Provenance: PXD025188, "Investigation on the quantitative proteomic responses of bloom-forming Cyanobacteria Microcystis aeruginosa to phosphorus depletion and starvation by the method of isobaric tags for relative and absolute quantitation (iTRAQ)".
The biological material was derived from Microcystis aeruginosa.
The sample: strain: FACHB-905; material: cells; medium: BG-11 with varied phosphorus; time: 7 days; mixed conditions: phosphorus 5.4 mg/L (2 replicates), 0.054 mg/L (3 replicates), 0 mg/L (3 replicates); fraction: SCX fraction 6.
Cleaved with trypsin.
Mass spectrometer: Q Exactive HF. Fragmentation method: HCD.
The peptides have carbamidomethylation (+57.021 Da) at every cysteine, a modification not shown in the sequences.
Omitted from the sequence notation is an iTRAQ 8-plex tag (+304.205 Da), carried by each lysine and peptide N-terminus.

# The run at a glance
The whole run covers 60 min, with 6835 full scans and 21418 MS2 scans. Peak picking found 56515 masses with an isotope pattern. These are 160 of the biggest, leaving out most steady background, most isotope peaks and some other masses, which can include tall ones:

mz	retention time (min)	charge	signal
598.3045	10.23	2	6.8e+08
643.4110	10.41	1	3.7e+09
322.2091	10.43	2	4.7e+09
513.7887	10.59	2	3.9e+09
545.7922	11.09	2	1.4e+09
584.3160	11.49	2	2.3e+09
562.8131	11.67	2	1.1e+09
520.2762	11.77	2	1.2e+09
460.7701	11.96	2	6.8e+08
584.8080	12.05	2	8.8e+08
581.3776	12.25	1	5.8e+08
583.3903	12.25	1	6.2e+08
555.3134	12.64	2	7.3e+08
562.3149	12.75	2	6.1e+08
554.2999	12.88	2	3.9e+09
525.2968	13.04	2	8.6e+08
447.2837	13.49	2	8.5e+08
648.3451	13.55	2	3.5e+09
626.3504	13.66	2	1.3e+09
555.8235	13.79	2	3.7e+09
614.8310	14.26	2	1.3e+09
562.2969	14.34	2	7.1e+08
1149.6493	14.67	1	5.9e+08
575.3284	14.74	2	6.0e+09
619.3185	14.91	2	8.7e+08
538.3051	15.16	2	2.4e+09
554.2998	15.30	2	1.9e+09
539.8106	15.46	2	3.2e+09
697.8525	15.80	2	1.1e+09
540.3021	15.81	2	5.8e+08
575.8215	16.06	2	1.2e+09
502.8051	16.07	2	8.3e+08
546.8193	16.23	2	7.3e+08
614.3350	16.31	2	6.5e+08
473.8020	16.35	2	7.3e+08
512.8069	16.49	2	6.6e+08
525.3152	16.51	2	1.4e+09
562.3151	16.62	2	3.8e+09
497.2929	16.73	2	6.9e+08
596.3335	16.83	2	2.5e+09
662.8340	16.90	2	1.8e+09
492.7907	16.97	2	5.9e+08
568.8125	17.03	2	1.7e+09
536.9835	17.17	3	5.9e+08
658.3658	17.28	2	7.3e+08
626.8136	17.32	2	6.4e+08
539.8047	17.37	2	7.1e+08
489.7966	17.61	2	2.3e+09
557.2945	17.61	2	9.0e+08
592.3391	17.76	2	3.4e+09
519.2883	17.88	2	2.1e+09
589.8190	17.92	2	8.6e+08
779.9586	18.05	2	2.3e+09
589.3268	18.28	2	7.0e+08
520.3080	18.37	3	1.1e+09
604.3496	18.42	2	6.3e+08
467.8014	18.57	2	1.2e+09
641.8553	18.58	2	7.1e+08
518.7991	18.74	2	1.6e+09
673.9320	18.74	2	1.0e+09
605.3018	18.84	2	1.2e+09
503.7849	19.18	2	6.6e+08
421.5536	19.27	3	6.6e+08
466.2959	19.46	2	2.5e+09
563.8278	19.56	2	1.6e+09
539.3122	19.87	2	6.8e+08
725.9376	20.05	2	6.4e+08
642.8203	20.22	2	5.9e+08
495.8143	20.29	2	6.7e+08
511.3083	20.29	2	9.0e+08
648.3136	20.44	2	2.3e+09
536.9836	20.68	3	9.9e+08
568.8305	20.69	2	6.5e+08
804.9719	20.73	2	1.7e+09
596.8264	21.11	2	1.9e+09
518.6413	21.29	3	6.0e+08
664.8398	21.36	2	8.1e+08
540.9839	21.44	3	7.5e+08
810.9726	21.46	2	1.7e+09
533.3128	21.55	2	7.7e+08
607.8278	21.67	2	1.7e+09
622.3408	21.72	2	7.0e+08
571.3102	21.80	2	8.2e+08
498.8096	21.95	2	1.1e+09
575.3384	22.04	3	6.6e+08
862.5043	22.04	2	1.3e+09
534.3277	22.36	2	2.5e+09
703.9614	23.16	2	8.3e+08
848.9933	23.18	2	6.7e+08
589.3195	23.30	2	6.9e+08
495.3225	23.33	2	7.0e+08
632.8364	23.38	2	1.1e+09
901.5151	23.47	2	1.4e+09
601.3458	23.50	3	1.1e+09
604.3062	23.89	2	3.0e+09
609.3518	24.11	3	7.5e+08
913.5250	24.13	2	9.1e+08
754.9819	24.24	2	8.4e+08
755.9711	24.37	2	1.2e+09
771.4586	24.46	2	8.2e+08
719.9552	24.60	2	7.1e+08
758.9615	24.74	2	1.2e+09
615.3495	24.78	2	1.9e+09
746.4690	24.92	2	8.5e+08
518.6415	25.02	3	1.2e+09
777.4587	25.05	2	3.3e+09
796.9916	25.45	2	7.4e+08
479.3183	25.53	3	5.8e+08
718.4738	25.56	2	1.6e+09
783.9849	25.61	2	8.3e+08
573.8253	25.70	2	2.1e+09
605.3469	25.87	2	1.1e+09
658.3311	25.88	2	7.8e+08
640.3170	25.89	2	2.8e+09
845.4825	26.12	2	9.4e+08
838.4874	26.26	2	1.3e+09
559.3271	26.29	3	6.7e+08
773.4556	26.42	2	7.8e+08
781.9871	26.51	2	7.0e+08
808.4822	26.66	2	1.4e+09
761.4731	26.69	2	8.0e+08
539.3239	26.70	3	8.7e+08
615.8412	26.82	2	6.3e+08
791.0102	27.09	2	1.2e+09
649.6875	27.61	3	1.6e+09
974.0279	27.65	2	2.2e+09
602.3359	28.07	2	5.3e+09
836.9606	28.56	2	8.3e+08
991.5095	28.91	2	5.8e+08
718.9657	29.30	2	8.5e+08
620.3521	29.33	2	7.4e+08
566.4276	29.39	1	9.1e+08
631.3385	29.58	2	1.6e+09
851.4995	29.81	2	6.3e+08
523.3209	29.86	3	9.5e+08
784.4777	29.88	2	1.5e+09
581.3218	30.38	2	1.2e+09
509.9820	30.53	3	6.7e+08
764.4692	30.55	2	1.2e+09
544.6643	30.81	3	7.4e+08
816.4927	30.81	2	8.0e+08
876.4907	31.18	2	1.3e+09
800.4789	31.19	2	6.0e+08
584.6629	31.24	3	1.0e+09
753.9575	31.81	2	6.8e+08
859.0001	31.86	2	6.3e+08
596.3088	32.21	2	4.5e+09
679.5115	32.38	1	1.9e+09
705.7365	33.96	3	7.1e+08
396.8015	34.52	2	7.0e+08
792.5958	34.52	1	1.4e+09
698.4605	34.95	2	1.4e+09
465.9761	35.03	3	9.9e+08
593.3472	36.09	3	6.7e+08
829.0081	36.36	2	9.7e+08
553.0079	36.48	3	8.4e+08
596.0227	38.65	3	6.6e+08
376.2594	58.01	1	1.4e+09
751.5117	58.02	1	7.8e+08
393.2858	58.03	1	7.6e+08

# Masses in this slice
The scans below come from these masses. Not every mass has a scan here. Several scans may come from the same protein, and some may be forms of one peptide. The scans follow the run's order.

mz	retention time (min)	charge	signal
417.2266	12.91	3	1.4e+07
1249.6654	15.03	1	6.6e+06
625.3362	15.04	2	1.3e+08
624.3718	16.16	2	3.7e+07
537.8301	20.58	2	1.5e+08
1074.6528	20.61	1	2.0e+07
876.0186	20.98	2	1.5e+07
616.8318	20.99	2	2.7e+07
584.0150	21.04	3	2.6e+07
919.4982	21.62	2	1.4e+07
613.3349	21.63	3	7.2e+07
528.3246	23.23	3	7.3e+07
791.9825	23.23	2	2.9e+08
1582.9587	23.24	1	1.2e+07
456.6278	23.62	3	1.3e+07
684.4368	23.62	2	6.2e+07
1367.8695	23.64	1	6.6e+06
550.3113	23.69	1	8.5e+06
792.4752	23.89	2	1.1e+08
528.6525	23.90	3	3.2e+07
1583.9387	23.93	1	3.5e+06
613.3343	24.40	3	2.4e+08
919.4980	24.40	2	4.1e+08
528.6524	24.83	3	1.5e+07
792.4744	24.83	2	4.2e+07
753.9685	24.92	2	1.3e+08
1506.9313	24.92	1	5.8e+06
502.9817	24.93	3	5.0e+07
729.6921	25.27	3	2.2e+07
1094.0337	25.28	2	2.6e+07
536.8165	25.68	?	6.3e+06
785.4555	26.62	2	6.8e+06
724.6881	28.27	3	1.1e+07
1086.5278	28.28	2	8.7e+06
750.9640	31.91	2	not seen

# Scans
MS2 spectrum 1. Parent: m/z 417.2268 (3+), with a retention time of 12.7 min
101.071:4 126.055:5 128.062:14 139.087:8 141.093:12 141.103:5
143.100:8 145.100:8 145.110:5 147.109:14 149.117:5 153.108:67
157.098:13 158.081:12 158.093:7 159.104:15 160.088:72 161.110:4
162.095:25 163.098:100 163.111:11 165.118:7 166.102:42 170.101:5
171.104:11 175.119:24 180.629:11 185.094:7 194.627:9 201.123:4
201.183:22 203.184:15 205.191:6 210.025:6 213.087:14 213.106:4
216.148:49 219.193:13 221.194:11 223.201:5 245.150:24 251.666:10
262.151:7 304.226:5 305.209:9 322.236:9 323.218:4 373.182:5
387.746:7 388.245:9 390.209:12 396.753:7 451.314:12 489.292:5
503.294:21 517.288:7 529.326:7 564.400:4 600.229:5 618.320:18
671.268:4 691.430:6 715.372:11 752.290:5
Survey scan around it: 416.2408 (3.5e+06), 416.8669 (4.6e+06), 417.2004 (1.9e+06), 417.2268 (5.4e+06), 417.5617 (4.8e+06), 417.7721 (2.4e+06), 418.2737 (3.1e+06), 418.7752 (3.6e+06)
Assignments: 101.07 [immonium Q], 158.09 [y1-NH3], 175.12 [y1], 262.15 [y2], 373.18 [y3-NH3], 390.21 [y3], 503.29 [y4], 517.29 [b2-H2O], 618.32 [y5], 715.37 [y6]
Leading candidate: TEPDIQSR 0.90
From: Phycobiliprotein ApcE (apcE, B0JW16)

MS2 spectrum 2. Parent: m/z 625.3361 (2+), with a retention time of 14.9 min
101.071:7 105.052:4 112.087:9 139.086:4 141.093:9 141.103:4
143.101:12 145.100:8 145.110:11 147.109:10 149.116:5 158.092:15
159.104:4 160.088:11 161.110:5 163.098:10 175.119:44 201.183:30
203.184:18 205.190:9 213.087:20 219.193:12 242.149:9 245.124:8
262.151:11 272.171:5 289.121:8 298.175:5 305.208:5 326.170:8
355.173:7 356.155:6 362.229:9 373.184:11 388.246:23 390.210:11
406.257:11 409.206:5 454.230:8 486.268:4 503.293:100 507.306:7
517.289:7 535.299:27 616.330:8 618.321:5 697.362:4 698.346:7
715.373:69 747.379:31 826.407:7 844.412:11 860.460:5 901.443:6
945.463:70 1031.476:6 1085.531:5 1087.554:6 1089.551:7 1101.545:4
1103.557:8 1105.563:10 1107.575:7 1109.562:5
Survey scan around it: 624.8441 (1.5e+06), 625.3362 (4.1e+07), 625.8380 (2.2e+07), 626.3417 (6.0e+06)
Same neutral mass as scan 1, in a different charge state, but 2 min later. Shared peaks include that scan's y1, y2, y3, y4, y5 and y6.
Assignments: 101.07 [immonium Q], 112.09 [immonium R-NH3], 158.09 [y1-NH3], 175.12 [y1], 213.09 [int PD], 242.15 [int IQ], 245.12 [y2-NH3], 262.15 [y2], 326.17 [int PDI], 373.18 [y3-NH3], 390.21 [y3], 406.26 [b1], 454.23 [int PDIQ], 486.27 [y4-NH3], 503.29 [y4], 507.31 [a2], 517.29 [b2-H2O], 535.30 [b2], 616.33 [prec-H2O++], 618.32 [y5], 697.36 [y6-H2O], 698.35 [y6-NH3], 715.37 [y6], 747.38 [b4], 826.41 [y7-H2O], 844.41 [y7], 860.46 [b5]
Leading candidate: TEPDIQSR 0.99
From: Phycobiliprotein ApcE (apcE, B0JW16)

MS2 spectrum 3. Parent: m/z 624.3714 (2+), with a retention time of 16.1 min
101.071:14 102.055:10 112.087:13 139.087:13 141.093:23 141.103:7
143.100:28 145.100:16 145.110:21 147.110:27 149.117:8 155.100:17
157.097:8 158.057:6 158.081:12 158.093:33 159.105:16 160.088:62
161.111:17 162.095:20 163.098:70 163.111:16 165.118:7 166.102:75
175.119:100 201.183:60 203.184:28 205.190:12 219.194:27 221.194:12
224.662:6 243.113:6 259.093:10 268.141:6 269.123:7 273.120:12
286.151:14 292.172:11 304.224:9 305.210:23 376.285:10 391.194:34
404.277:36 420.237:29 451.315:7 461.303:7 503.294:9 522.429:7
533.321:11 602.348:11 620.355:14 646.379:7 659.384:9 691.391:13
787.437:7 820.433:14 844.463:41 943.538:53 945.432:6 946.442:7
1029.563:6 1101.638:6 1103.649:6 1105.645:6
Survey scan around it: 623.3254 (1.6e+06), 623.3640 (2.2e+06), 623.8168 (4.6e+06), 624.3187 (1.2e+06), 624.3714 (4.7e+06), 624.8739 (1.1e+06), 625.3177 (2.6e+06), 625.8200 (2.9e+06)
Assignments: 101.07 [immonium Q], 112.09 [immonium R-NH3], 158.09 [y1-NH3], 175.12 [y1], 286.15 [y2-NH3], 376.29 [a1], 404.28 [b1], 461.30 [b2], 503.29 [y4], 646.38 [b4], 659.38 [y6], 787.44 [y7], 844.46 [y8]
Leading candidate: VGQGVTVQR 0.99
From: Phycobiliprotein ApcE (apcE, B0JW16)

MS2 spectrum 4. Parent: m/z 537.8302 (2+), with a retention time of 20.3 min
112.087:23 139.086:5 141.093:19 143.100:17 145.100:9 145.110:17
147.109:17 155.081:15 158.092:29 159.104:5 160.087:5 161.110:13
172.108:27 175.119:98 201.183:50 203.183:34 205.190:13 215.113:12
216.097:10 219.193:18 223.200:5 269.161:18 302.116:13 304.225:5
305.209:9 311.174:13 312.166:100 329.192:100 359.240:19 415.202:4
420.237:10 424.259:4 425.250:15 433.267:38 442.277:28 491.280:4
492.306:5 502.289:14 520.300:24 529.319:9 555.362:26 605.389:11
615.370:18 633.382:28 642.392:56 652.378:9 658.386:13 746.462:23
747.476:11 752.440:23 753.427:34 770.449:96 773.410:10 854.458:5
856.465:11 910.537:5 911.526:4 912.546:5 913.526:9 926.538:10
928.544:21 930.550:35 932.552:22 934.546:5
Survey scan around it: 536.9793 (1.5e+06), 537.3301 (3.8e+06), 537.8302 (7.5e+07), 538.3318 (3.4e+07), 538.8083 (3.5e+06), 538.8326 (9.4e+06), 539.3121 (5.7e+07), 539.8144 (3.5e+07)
Assignments: 112.09 [immonium R-NH3], 155.08 [int PG], 158.09 [y1-NH3], 175.12 [y1], 215.11 [y2-NH3], 312.17 [y3-NH3], 329.19 [y3], 425.25 [y4-NH3], 433.27 [b1], 442.28 [y4], 492.31 [a2], 502.29 [b2-H2O], 520.30 [b2], 529.32 [prec-NH3++], 555.36 [y5], 605.39 [a3], 615.37 [b3-H2O], 633.38 [b3], 642.39 [y6], 746.46 [b4]
Leading candidate: QSLLPGR 0.95
From: Uncharacterized protein (MAE_32640, B0JLR2)

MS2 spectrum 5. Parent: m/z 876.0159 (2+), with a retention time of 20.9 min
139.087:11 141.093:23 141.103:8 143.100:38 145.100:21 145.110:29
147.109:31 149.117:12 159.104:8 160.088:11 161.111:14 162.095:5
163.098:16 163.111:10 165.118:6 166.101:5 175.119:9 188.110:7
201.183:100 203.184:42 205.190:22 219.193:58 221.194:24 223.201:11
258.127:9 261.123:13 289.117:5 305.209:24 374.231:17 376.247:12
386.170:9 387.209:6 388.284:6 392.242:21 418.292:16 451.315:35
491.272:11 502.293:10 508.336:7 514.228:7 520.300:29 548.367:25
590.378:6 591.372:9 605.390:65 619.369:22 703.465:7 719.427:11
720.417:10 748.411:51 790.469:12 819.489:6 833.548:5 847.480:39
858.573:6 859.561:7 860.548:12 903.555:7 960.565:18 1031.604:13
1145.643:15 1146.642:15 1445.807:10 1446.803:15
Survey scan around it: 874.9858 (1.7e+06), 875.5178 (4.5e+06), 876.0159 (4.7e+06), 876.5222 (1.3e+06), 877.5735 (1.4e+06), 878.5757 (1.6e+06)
Assignments: 305.21 [intact tag], 392.24 [b1], 451.32 [y1], 502.29 [b2-H2O], 508.34 [y2], 520.30 [b2], 591.37 [a3], 605.39 [y3], 619.37 [b3], 719.43 [y4], 720.42 [a4], 748.41 [b4], 790.47 [y5], 819.49 [a5], 847.48 [b5], 903.56 [y6], 960.57 [b6], 1031.60 [b7], 1145.64 [b8], 1146.64 [b8 isotope]
Leading candidate: SQVEVIANPGK isolated at M+1 0.99
From: Signal recognition particle receptor FtsY (ftsY, B0JNC6)

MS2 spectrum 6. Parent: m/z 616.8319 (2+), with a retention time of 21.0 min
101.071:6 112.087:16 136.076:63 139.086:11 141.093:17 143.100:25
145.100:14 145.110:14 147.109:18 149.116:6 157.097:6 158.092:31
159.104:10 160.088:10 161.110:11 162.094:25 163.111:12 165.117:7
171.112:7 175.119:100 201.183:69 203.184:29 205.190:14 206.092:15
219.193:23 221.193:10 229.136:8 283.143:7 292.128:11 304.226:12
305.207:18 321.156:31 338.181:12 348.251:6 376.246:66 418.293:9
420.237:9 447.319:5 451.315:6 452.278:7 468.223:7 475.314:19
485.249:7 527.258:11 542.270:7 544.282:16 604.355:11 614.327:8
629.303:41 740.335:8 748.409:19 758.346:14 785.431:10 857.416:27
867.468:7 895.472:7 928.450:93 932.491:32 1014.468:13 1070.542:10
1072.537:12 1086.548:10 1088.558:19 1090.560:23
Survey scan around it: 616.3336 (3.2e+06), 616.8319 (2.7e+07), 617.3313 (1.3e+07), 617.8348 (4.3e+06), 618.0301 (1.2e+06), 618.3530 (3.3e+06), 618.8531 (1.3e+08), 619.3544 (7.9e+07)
Assignments: 112.09 [immonium R-NH3], 136.08 [immonium Y], 158.09 [y1-NH3], 175.12 [y1], 292.13 [int SGF], 321.16 [y2-NH3], 338.18 [y2], 348.25 [a1], 376.25 [b1], 447.32 [a2], 468.22 [y3-NH3], 475.31 [b2], 485.25 [y3], 542.27 [y4], 604.36 [b3], 629.30 [y5], 740.34 [y6-H2O], 748.41 [b5], 758.35 [y6], 857.42 [y7], 895.47 [b6]
Leading candidate: AVESGFYR 0.99
From: Protein translocase subunit SecD (secD, B0JP74)

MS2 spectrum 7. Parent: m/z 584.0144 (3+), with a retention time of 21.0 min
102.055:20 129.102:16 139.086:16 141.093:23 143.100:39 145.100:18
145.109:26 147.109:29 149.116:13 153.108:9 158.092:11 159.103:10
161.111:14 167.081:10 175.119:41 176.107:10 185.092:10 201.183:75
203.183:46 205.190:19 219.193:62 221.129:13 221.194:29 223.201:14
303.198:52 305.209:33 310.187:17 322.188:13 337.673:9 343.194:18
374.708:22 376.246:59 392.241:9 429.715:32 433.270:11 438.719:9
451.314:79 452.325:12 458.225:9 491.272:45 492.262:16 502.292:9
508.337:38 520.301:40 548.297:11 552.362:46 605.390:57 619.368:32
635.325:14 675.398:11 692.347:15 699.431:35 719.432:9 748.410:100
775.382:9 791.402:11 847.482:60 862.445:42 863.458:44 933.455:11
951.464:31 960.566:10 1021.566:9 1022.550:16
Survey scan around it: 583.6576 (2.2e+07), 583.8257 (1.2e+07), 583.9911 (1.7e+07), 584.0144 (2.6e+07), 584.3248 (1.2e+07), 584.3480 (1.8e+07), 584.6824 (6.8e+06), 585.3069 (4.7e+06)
Assignments: 102.06 [immonium E], 303.20 [y3++], 305.21 [intact tag], 392.24 [b1], 451.31 [y1], 502.29 [b2-H2O], 508.34 [y2], 520.30 [b2], 605.39 [y3], 619.37 [b3], 719.43 [y4], 748.41 [b4], 847.48 [b5], 960.57 [b6]
Leading candidate: SQVEVIANPGK 0.99
From: Signal recognition particle receptor FtsY (ftsY, B0JNC6)

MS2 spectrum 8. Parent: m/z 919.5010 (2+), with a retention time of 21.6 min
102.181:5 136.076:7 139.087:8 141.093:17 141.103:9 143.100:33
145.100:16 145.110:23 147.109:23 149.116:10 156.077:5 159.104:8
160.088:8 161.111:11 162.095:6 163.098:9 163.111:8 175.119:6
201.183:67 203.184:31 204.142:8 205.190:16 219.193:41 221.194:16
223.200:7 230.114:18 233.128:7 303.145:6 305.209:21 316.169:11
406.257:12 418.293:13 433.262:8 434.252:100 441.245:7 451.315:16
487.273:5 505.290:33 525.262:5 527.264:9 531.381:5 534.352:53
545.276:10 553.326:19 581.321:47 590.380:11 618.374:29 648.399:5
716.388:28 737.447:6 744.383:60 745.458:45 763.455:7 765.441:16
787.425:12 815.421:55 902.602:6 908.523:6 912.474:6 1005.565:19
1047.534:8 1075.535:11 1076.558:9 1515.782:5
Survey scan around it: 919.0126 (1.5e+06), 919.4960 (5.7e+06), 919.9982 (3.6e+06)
Assignments: 136.08 [immonium Y], 305.21 [intact tag], 406.26 [a1], 434.25 [b1], 451.32 [y1], 534.35 [y2-H2O], 553.33 [a2], 581.32 [b2], 648.40 [y3-H2O], 716.39 [a3], 744.38 [b3], 763.46 [y4], 787.43 [a4], 815.42 [b4], 912.47 [b5], 1005.57 [y6-H2O], 1047.53 [a6], 1075.54 [b6]
Leading candidate: EFYAPYPNTK 0.98
From: Phycobiliprotein ApcE (apcE, B0JW16)

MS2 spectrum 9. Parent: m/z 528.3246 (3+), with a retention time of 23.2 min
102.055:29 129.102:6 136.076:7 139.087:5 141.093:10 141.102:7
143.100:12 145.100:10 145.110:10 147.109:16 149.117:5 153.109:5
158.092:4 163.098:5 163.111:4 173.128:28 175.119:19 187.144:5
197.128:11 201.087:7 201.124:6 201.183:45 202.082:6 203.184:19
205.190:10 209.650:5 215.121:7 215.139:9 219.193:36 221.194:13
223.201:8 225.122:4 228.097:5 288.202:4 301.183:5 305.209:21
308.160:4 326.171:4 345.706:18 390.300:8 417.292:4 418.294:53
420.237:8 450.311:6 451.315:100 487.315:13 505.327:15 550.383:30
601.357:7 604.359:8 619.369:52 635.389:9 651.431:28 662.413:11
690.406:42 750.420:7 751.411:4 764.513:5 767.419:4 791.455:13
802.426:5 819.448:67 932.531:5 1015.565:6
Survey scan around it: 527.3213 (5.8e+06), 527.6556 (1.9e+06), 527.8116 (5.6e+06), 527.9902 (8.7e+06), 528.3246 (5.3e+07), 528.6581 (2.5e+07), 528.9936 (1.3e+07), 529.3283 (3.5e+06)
Assignments: 102.06 [immonium E], 173.13 [int TV-CO], 187.14 [int IT-CO], 197.13 [int IT-H2O], 201.09 [int AE], 201.12 [int TV], 202.08 [int SN], 215.14 [int IT], 305.21 [intact tag], 390.30 [a1], 418.29 [b1], 451.32 [y1], 487.32 [b2-H2O], 505.33 [b2], 550.38 [y2], 601.36 [b3-H2O], 619.37 [b3], 651.43 [y3], 662.41 [a4], 690.41 [b4], 764.51 [y4], 791.46 [a5], 802.43 [b5-NH3], 819.45 [b5], 932.53 [b6], 1015.57 [b7-H2O]
Leading candidate: LSNAEITVK 0.99
From: Phycobiliprotein ApcE (apcE, B0JW16)

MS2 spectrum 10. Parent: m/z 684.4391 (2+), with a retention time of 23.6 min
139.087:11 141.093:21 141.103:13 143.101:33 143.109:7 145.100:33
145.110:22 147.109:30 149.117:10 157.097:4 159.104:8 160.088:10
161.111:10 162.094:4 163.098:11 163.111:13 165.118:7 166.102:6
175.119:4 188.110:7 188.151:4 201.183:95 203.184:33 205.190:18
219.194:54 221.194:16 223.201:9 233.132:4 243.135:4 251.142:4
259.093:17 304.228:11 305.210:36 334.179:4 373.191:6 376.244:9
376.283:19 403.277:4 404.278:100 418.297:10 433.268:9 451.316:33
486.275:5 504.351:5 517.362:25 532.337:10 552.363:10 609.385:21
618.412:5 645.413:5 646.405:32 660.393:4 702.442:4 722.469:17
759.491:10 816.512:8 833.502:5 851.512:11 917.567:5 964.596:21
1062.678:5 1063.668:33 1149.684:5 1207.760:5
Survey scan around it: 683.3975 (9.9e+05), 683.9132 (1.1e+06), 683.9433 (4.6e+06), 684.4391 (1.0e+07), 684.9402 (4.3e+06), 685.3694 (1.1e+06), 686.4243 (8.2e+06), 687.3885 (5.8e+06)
Assignments: 305.21 [intact tag], 376.28 [a1], 404.28 [b1], 451.32 [y1], 517.36 [b2], 552.36 [y2], 609.39 [y3], 618.41 [a3], 646.41 [b3], 722.47 [y4], 759.49 [b4], 816.51 [b5], 833.50 [y5-H2O], 851.51 [y5], 964.60 [y6]
Leading candidate: VIELGTK 0.99
From: Phycobiliprotein ApcE (apcE, B0JW16)

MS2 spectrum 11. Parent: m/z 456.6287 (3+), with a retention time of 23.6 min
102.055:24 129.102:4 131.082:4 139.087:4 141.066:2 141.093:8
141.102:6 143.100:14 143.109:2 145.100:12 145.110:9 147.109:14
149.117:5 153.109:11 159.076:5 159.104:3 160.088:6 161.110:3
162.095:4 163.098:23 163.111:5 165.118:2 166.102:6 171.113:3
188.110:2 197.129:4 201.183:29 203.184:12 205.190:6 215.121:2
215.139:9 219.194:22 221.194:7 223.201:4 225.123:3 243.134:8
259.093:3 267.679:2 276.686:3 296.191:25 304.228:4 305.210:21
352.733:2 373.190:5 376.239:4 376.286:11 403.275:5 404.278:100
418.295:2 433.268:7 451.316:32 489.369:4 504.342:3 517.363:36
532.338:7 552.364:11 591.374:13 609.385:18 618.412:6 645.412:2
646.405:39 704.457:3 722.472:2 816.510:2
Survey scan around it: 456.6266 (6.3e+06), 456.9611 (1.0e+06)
The same neutral mass as scan 10, in a different charge state and at about the same time. Shared peaks include scan 10's b1, b2, b3, b5, y1, y2, y3 and y4.
Assignments: 102.06 [immonium E], 131.08 [int GT-CO], 141.07 [int GT-H2O], 159.08 [int GT], 171.11 [int LG], 215.14 [int IE-CO], 225.12 [int IE-H2O], 243.13 [int IE], 267.68 [y2-H2O++], 276.69 [y2++], 296.19 [y3-H2O++], 305.21 [intact tag], 352.73 [y4-H2O++], 376.29 [a1], 404.28 [b1], 451.32 [y1], 489.37 [a2], 517.36 [b2], 552.36 [y2], 591.37 [y3-H2O], 609.39 [y3], 618.41 [a3], 646.41 [b3], 704.46 [y4-H2O], 722.47 [y4], 816.51 [b5]
Leading candidate: VIELGTK 0.99
From: Phycobiliprotein ApcE (apcE, B0JW16)

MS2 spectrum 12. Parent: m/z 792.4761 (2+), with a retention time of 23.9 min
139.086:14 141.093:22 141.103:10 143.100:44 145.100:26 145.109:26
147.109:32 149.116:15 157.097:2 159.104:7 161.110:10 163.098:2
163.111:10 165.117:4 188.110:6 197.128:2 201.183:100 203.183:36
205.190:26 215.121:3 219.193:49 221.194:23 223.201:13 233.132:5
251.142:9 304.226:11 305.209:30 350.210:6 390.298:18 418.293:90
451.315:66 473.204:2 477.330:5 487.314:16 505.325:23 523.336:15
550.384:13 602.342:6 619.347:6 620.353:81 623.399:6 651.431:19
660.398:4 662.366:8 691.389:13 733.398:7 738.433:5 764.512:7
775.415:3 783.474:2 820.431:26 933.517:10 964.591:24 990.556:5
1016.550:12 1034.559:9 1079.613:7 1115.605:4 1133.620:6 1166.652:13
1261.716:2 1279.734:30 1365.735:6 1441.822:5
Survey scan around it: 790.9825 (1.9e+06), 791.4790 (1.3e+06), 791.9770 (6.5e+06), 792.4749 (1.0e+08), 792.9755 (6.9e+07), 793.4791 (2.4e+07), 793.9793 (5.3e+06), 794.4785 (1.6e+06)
Compared with scan 9, this peptide measures about 0.99 Da heavier. Shared peaks include scan 9's b1, b2, y1, y2, y3 and y4. Shifted by that mass: scan 9's b3 to 620.35, b4 to 691.39, b5 to 820.43, b6 to 933.52.
Assignments: 305.21 [intact tag], 390.30 [a1], 418.29 [b1], 451.32 [y1], 477.33 [a2], 487.31 [b2-H2O], 505.33 [b2], 550.38 [y2], 602.34 [b3-H2O], 620.35 [b3], 651.43 [y3], 691.39 [b4], 764.51 [y4], 783.47 [prec-H2O++], 820.43 [b5], 933.52 [b6], 964.59 [y6], 1016.55 [b7-H2O], 1034.56 [b7], 1079.61 [y7], 1133.62 [b8], 1166.65 [y8]
Leading candidate: LSN(+0.98)AEITVK 0.99
From: Phycobiliprotein ApcE (apcE, B0JW16)

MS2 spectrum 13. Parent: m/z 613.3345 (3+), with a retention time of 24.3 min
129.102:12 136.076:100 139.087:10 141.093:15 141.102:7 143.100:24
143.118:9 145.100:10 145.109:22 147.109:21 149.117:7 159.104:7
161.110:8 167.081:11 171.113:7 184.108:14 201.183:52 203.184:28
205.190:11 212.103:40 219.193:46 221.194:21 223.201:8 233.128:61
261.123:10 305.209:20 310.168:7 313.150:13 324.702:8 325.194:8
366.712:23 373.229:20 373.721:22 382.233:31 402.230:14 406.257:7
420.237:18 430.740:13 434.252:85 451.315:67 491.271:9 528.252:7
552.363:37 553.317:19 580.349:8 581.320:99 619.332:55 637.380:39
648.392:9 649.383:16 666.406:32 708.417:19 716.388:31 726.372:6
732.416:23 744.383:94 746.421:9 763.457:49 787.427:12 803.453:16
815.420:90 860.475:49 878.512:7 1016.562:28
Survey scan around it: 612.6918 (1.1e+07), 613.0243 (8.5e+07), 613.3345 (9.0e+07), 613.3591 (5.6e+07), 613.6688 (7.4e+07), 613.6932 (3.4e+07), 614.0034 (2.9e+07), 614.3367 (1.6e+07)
Same neutral mass as scan 8, in a different charge state, but 3 min later. Shared peaks include that scan's b1, b2, b3, b4, y1 and y4.
Assignments: 136.08 [immonium Y], 184.11 [int PN-CO], 212.10 [int PN], 233.13 [int PY-CO], 261.12 [int PY], 305.21 [intact tag], 313.15 [int PNT], 324.70 [y3-H2O++], 325.19 [y3-NH3++], 373.23 [y4-H2O++], 373.72 [y4-NH3++], 382.23 [y4++], 406.26 [a1], 434.25 [b1], 451.32 [y1], 552.36 [y2], 581.32 [b2], 648.39 [y3-H2O], 649.38 [y3-NH3], 666.41 [y3], 716.39 [a3], 726.37 [b3-H2O], 744.38 [b3], 763.46 [y4], 787.43 [a4], 815.42 [b4]
Leading candidate: EFYAPYPNTK 0.99
From: Phycobiliprotein ApcE (apcE, B0JW16)

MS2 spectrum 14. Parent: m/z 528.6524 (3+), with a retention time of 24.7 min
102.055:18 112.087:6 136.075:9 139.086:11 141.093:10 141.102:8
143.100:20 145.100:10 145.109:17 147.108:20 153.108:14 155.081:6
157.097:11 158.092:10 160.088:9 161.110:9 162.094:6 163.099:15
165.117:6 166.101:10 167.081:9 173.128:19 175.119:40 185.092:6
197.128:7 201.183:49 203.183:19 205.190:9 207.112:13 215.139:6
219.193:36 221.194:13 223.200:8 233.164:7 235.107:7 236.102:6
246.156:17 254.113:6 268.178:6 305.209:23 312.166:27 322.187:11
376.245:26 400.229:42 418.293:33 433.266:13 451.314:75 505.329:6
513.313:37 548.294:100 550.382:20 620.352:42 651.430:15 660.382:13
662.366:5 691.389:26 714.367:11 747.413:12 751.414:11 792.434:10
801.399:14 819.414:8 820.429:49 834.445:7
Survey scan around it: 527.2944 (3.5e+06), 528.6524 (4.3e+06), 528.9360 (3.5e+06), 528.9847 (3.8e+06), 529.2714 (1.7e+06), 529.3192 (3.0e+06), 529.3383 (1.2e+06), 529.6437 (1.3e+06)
Same neutral mass as scan 12, in a different charge state. The peaks in common include that scan's b1, b2, b3, b4, b5, y1, y2 and y3.
Assignments: 102.06 [immonium E], 305.21 [intact tag], 418.29 [b1], 451.31 [y1], 505.33 [b2], 550.38 [y2], 620.35 [b3], 651.43 [y3], 691.39 [b4], 792.43 [a5], 820.43 [b5]
Leading candidate: LSN(+0.98)AEITVK 0.99
From: Phycobiliprotein ApcE (apcE, B0JW16)

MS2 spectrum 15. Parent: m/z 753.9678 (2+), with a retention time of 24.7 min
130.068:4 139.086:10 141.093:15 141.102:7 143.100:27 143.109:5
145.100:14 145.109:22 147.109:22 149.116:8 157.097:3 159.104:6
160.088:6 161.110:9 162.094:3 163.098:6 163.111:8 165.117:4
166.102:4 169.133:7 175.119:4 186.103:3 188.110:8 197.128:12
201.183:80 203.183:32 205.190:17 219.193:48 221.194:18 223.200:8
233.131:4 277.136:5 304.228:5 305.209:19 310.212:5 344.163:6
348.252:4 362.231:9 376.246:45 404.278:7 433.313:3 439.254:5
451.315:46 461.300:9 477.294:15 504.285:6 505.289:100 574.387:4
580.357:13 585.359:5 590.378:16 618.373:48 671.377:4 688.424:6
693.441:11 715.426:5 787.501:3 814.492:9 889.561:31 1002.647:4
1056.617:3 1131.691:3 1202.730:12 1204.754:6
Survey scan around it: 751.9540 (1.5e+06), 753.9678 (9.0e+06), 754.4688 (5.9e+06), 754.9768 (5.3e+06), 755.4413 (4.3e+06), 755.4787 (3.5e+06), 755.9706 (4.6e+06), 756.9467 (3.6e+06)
Assignments: 305.21 [intact tag], 310.21 [int IPV], 348.25 [a1], 376.25 [b1], 439.25 [int EIPV], 451.32 [y1], 477.29 [a2], 505.29 [b2], 580.36 [y2], 590.38 [a3], 618.37 [b3], 693.44 [y3], 715.43 [b4], 814.49 [b5], 889.56 [y5], 1002.65 [y6], 1056.62 [b7], 1131.69 [y7]
Leading candidate: AEIPVIEK 0.99
From: Uncharacterized protein (MAE_19010, B0JWP3)

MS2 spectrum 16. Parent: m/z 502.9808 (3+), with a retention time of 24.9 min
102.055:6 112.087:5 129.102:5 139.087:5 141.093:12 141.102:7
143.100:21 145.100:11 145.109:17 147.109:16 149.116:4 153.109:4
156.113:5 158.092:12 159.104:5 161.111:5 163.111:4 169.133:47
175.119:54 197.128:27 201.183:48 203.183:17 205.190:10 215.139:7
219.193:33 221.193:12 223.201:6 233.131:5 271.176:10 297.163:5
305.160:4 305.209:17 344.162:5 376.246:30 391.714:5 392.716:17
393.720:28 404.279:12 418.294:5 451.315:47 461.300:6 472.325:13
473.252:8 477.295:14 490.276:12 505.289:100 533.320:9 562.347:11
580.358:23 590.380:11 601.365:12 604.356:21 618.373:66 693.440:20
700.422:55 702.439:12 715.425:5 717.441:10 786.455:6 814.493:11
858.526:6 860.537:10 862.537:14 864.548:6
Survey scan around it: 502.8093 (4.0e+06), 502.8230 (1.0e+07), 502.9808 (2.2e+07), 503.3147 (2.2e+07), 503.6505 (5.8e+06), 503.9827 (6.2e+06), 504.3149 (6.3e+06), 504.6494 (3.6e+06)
The same neutral mass as scan 15, at another charge and at about the same time. Shared peaks include that scan's b1, b2, b3, b4, b5, y1, y2 and y3.
Assignments: 102.06 [immonium E], 305.21 [intact tag], 376.25 [b1], 451.32 [y1], 477.30 [a2], 505.29 [b2], 562.35 [y2-H2O], 580.36 [y2], 590.38 [a3], 618.37 [b3], 693.44 [y3], 715.43 [b4], 814.49 [b5]
Leading candidate: AEIPVIEK 0.99
From: Uncharacterized protein (MAE_19010, B0JWP3)

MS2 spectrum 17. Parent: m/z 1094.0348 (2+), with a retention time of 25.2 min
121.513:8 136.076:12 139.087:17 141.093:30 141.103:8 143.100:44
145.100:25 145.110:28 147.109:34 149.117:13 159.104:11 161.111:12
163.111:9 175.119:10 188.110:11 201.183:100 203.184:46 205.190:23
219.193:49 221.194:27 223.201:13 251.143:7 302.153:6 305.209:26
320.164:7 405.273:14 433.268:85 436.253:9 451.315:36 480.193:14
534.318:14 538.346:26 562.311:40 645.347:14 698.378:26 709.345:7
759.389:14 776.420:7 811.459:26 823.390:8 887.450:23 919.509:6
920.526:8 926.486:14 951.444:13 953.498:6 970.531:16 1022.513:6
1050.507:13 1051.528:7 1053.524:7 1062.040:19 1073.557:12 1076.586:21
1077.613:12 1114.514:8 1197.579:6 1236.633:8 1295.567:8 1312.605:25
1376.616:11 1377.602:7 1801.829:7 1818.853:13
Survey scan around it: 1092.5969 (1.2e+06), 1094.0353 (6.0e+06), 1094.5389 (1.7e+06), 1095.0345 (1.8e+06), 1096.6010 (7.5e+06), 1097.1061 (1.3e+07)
Assignments: 136.08 [immonium Y], 305.21 [intact tag], 405.27 [a1], 433.27 [b1], 451.32 [y1], 534.32 [a2], 538.35 [y2], 562.31 [b2], 645.35 [b3-CH4SO], 698.38 [y3], 709.35 [b3], 759.39 [b4-CH4SO], 811.46 [y4], 823.39 [b4], 887.45 [b5-CH4SO], 926.49 [y5], 951.44 [b5], 1050.51 [b6-CH4SO], 1073.56 [y6], 1114.51 [b6], 1197.58 [b7-CH4SO], 1312.61 [b8-CH4SO]
Leading candidate: QEM(+15.99)NQYFDLCSK 0.99
From: Phycobiliprotein ApcE (apcE, B0JW16)

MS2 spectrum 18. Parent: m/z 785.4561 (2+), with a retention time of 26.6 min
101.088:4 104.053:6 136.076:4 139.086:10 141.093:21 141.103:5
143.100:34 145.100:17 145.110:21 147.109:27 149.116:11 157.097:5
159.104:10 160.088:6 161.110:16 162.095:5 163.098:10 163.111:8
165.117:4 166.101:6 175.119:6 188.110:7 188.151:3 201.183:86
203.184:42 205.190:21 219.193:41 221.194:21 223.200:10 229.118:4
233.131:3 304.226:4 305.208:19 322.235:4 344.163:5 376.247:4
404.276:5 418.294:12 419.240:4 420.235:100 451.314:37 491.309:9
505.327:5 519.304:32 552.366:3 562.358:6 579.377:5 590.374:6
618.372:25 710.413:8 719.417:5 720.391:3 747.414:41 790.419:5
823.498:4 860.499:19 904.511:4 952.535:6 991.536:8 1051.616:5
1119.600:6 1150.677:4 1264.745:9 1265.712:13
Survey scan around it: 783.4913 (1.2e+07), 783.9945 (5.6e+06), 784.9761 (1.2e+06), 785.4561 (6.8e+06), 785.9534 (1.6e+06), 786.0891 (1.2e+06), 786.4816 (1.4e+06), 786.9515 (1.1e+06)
Assignments: 104.05 [immonium M], 305.21 [intact tag], 420.24 [b1], 451.31 [y1], 491.31 [a2], 519.30 [b2], 579.38 [y2], 590.37 [a3], 618.37 [b3], 710.41 [y3], 719.42 [a4], 747.41 [b4], 823.50 [y4], 860.50 [b5], 952.54 [y5], 991.54 [b6], 1051.62 [y6], 1119.60 [b7], 1150.68 [y7]
Leading candidate: DVVEIMQK 0.99
From: ABC-transporter ATP-binding subunit DevA homolog (MAE_21240, B0JFU1)

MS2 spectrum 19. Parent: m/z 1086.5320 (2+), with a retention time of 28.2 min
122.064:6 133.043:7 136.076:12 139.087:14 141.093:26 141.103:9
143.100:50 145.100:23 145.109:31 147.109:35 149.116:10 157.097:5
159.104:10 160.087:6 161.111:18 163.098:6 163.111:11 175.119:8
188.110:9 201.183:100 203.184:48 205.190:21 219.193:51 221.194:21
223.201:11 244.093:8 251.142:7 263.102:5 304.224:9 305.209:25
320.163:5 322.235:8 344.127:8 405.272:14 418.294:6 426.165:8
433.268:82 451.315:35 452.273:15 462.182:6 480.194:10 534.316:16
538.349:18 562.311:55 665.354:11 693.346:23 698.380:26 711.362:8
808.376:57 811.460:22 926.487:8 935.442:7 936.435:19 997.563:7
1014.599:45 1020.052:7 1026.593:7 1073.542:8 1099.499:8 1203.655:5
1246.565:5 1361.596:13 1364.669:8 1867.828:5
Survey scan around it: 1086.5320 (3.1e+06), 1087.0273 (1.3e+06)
Against scan 17, this peptide measures about 15.01 Da lighter. Shared peaks include scan 17's b1, b2, y1, y2, y3, y4, y5 and y6. Shifted by that mass: that scan's b4 to 808.38, b5 to 936.44, b6 to 1099.50.
Assignments: 133.04 [immonium C(cam)], 136.08 [immonium Y], 305.21 [intact tag], 405.27 [a1], 426.17 [int YFD], 433.27 [b1], 451.32 [y1], 534.32 [a2], 538.35 [y2], 562.31 [b2], 665.35 [a3], 693.35 [b3], 698.38 [y3], 808.38 [b4], 811.46 [y4], 926.49 [y5], 936.44 [b5], 1073.54 [y6], 1099.50 [b6], 1246.57 [b7], 1361.60 [b8], 1364.67 [y8]
Leading candidate: QEMN(+0.98)QYFDLCSK 0.99
From: Phycobiliprotein ApcE (apcE, B0JW16)

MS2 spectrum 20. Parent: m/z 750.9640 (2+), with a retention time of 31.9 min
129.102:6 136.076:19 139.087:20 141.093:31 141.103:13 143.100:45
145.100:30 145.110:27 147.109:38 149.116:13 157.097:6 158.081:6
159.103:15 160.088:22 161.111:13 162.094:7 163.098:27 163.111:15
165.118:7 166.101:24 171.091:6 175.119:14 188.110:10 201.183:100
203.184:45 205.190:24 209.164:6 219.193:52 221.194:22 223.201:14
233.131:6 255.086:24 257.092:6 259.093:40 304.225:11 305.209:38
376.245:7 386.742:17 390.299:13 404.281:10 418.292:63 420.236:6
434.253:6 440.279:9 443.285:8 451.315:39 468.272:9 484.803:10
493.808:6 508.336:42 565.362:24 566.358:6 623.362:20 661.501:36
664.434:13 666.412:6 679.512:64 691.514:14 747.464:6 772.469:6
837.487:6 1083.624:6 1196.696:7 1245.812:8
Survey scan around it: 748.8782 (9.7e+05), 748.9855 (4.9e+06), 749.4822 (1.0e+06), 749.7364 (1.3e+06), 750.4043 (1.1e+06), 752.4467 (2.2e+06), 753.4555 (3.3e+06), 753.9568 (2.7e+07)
Assignments: 305.21 [intact tag], 390.30 [a1], 418.29 [b1], 451.32 [y1], 508.34 [y2], 565.36 [b2], 623.36 [y3], 664.43 [b3], 747.46 [b4-H2O], 837.49 [y5], 1083.62 [y7]
Leading candidate: IFVTLN(+0.98)GK 0.99
From: Multidrug efflux transporter (MAE_23370, B0JH07)

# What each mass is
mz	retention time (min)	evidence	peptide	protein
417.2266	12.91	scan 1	TEPDIQSR	apcE
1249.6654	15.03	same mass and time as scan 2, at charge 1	TEPDIQSR	apcE
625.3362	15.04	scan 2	TEPDIQSR	apcE
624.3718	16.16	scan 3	VGQGVTVQR	apcE
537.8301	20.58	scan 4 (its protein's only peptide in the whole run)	QSLLPGR	Uncharacterized protein (B0JLR2) (rests on one peptide)
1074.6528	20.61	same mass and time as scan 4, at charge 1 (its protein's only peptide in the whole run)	QSLLPGR	Uncharacterized protein (B0JLR2) (rests on one peptide)
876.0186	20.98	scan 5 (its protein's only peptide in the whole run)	SQVEVIANPGK isolated at M+1	ftsY (rests on one peptide)
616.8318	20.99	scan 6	AVESGFYR	secD
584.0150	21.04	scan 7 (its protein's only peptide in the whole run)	SQVEVIANPGK	ftsY (rests on one peptide)
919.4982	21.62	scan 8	EFYAPYPNTK	apcE
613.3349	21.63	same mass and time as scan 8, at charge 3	EFYAPYPNTK	apcE
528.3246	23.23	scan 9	LSNAEITVK	apcE
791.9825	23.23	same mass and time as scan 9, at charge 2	LSNAEITVK	apcE
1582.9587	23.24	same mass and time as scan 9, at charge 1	LSNAEITVK	apcE
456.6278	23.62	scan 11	VIELGTK	apcE
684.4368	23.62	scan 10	VIELGTK	apcE
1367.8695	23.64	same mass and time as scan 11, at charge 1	VIELGTK	apcE
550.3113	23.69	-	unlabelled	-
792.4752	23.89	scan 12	LSN(+0.98)AEITVK	apcE
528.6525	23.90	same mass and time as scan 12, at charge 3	LSN(+0.98)AEITVK	apcE
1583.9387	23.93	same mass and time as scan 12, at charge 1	LSN(+0.98)AEITVK	apcE
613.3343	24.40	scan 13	EFYAPYPNTK	apcE
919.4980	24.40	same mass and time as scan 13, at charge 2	EFYAPYPNTK	apcE
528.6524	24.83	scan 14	LSN(+0.98)AEITVK	apcE
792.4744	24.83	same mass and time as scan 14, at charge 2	LSN(+0.98)AEITVK	apcE
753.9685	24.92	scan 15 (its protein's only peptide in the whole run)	AEIPVIEK	Uncharacterized protein (B0JWP3) (rests on one peptide)
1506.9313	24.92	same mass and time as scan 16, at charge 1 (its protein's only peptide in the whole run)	AEIPVIEK	Uncharacterized protein (B0JWP3) (rests on one peptide)
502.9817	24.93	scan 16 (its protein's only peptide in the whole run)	AEIPVIEK	Uncharacterized protein (B0JWP3) (rests on one peptide)
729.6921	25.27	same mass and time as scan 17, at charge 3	QEM(+15.99)NQYFDLCSK	apcE
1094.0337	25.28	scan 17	QEM(+15.99)NQYFDLCSK	apcE
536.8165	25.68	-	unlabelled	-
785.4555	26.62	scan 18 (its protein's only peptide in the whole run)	DVVEIMQK	ABC-transporter ATP-binding subunit DevA homolog (B0JFU1) (rests on one peptide)
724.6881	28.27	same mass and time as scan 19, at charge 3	QEMN(+0.98)QYFDLCSK	apcE
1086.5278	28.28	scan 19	QEMN(+0.98)QYFDLCSK	apcE
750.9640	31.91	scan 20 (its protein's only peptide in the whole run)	IFVTLN(+0.98)GK	Multidrug efflux transporter (B0JH07) (rests on one peptide)

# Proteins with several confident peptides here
- Scans 1, 2, 3, 8, 9, 10, 11, 12, 13, 14, 17 and 19: 6 peptides of Phycobiliprotein ApcE (apcE, B0JW16). These scans cover residues 622-633, 707-723, 772-780 and 795-811 of its 901 residues.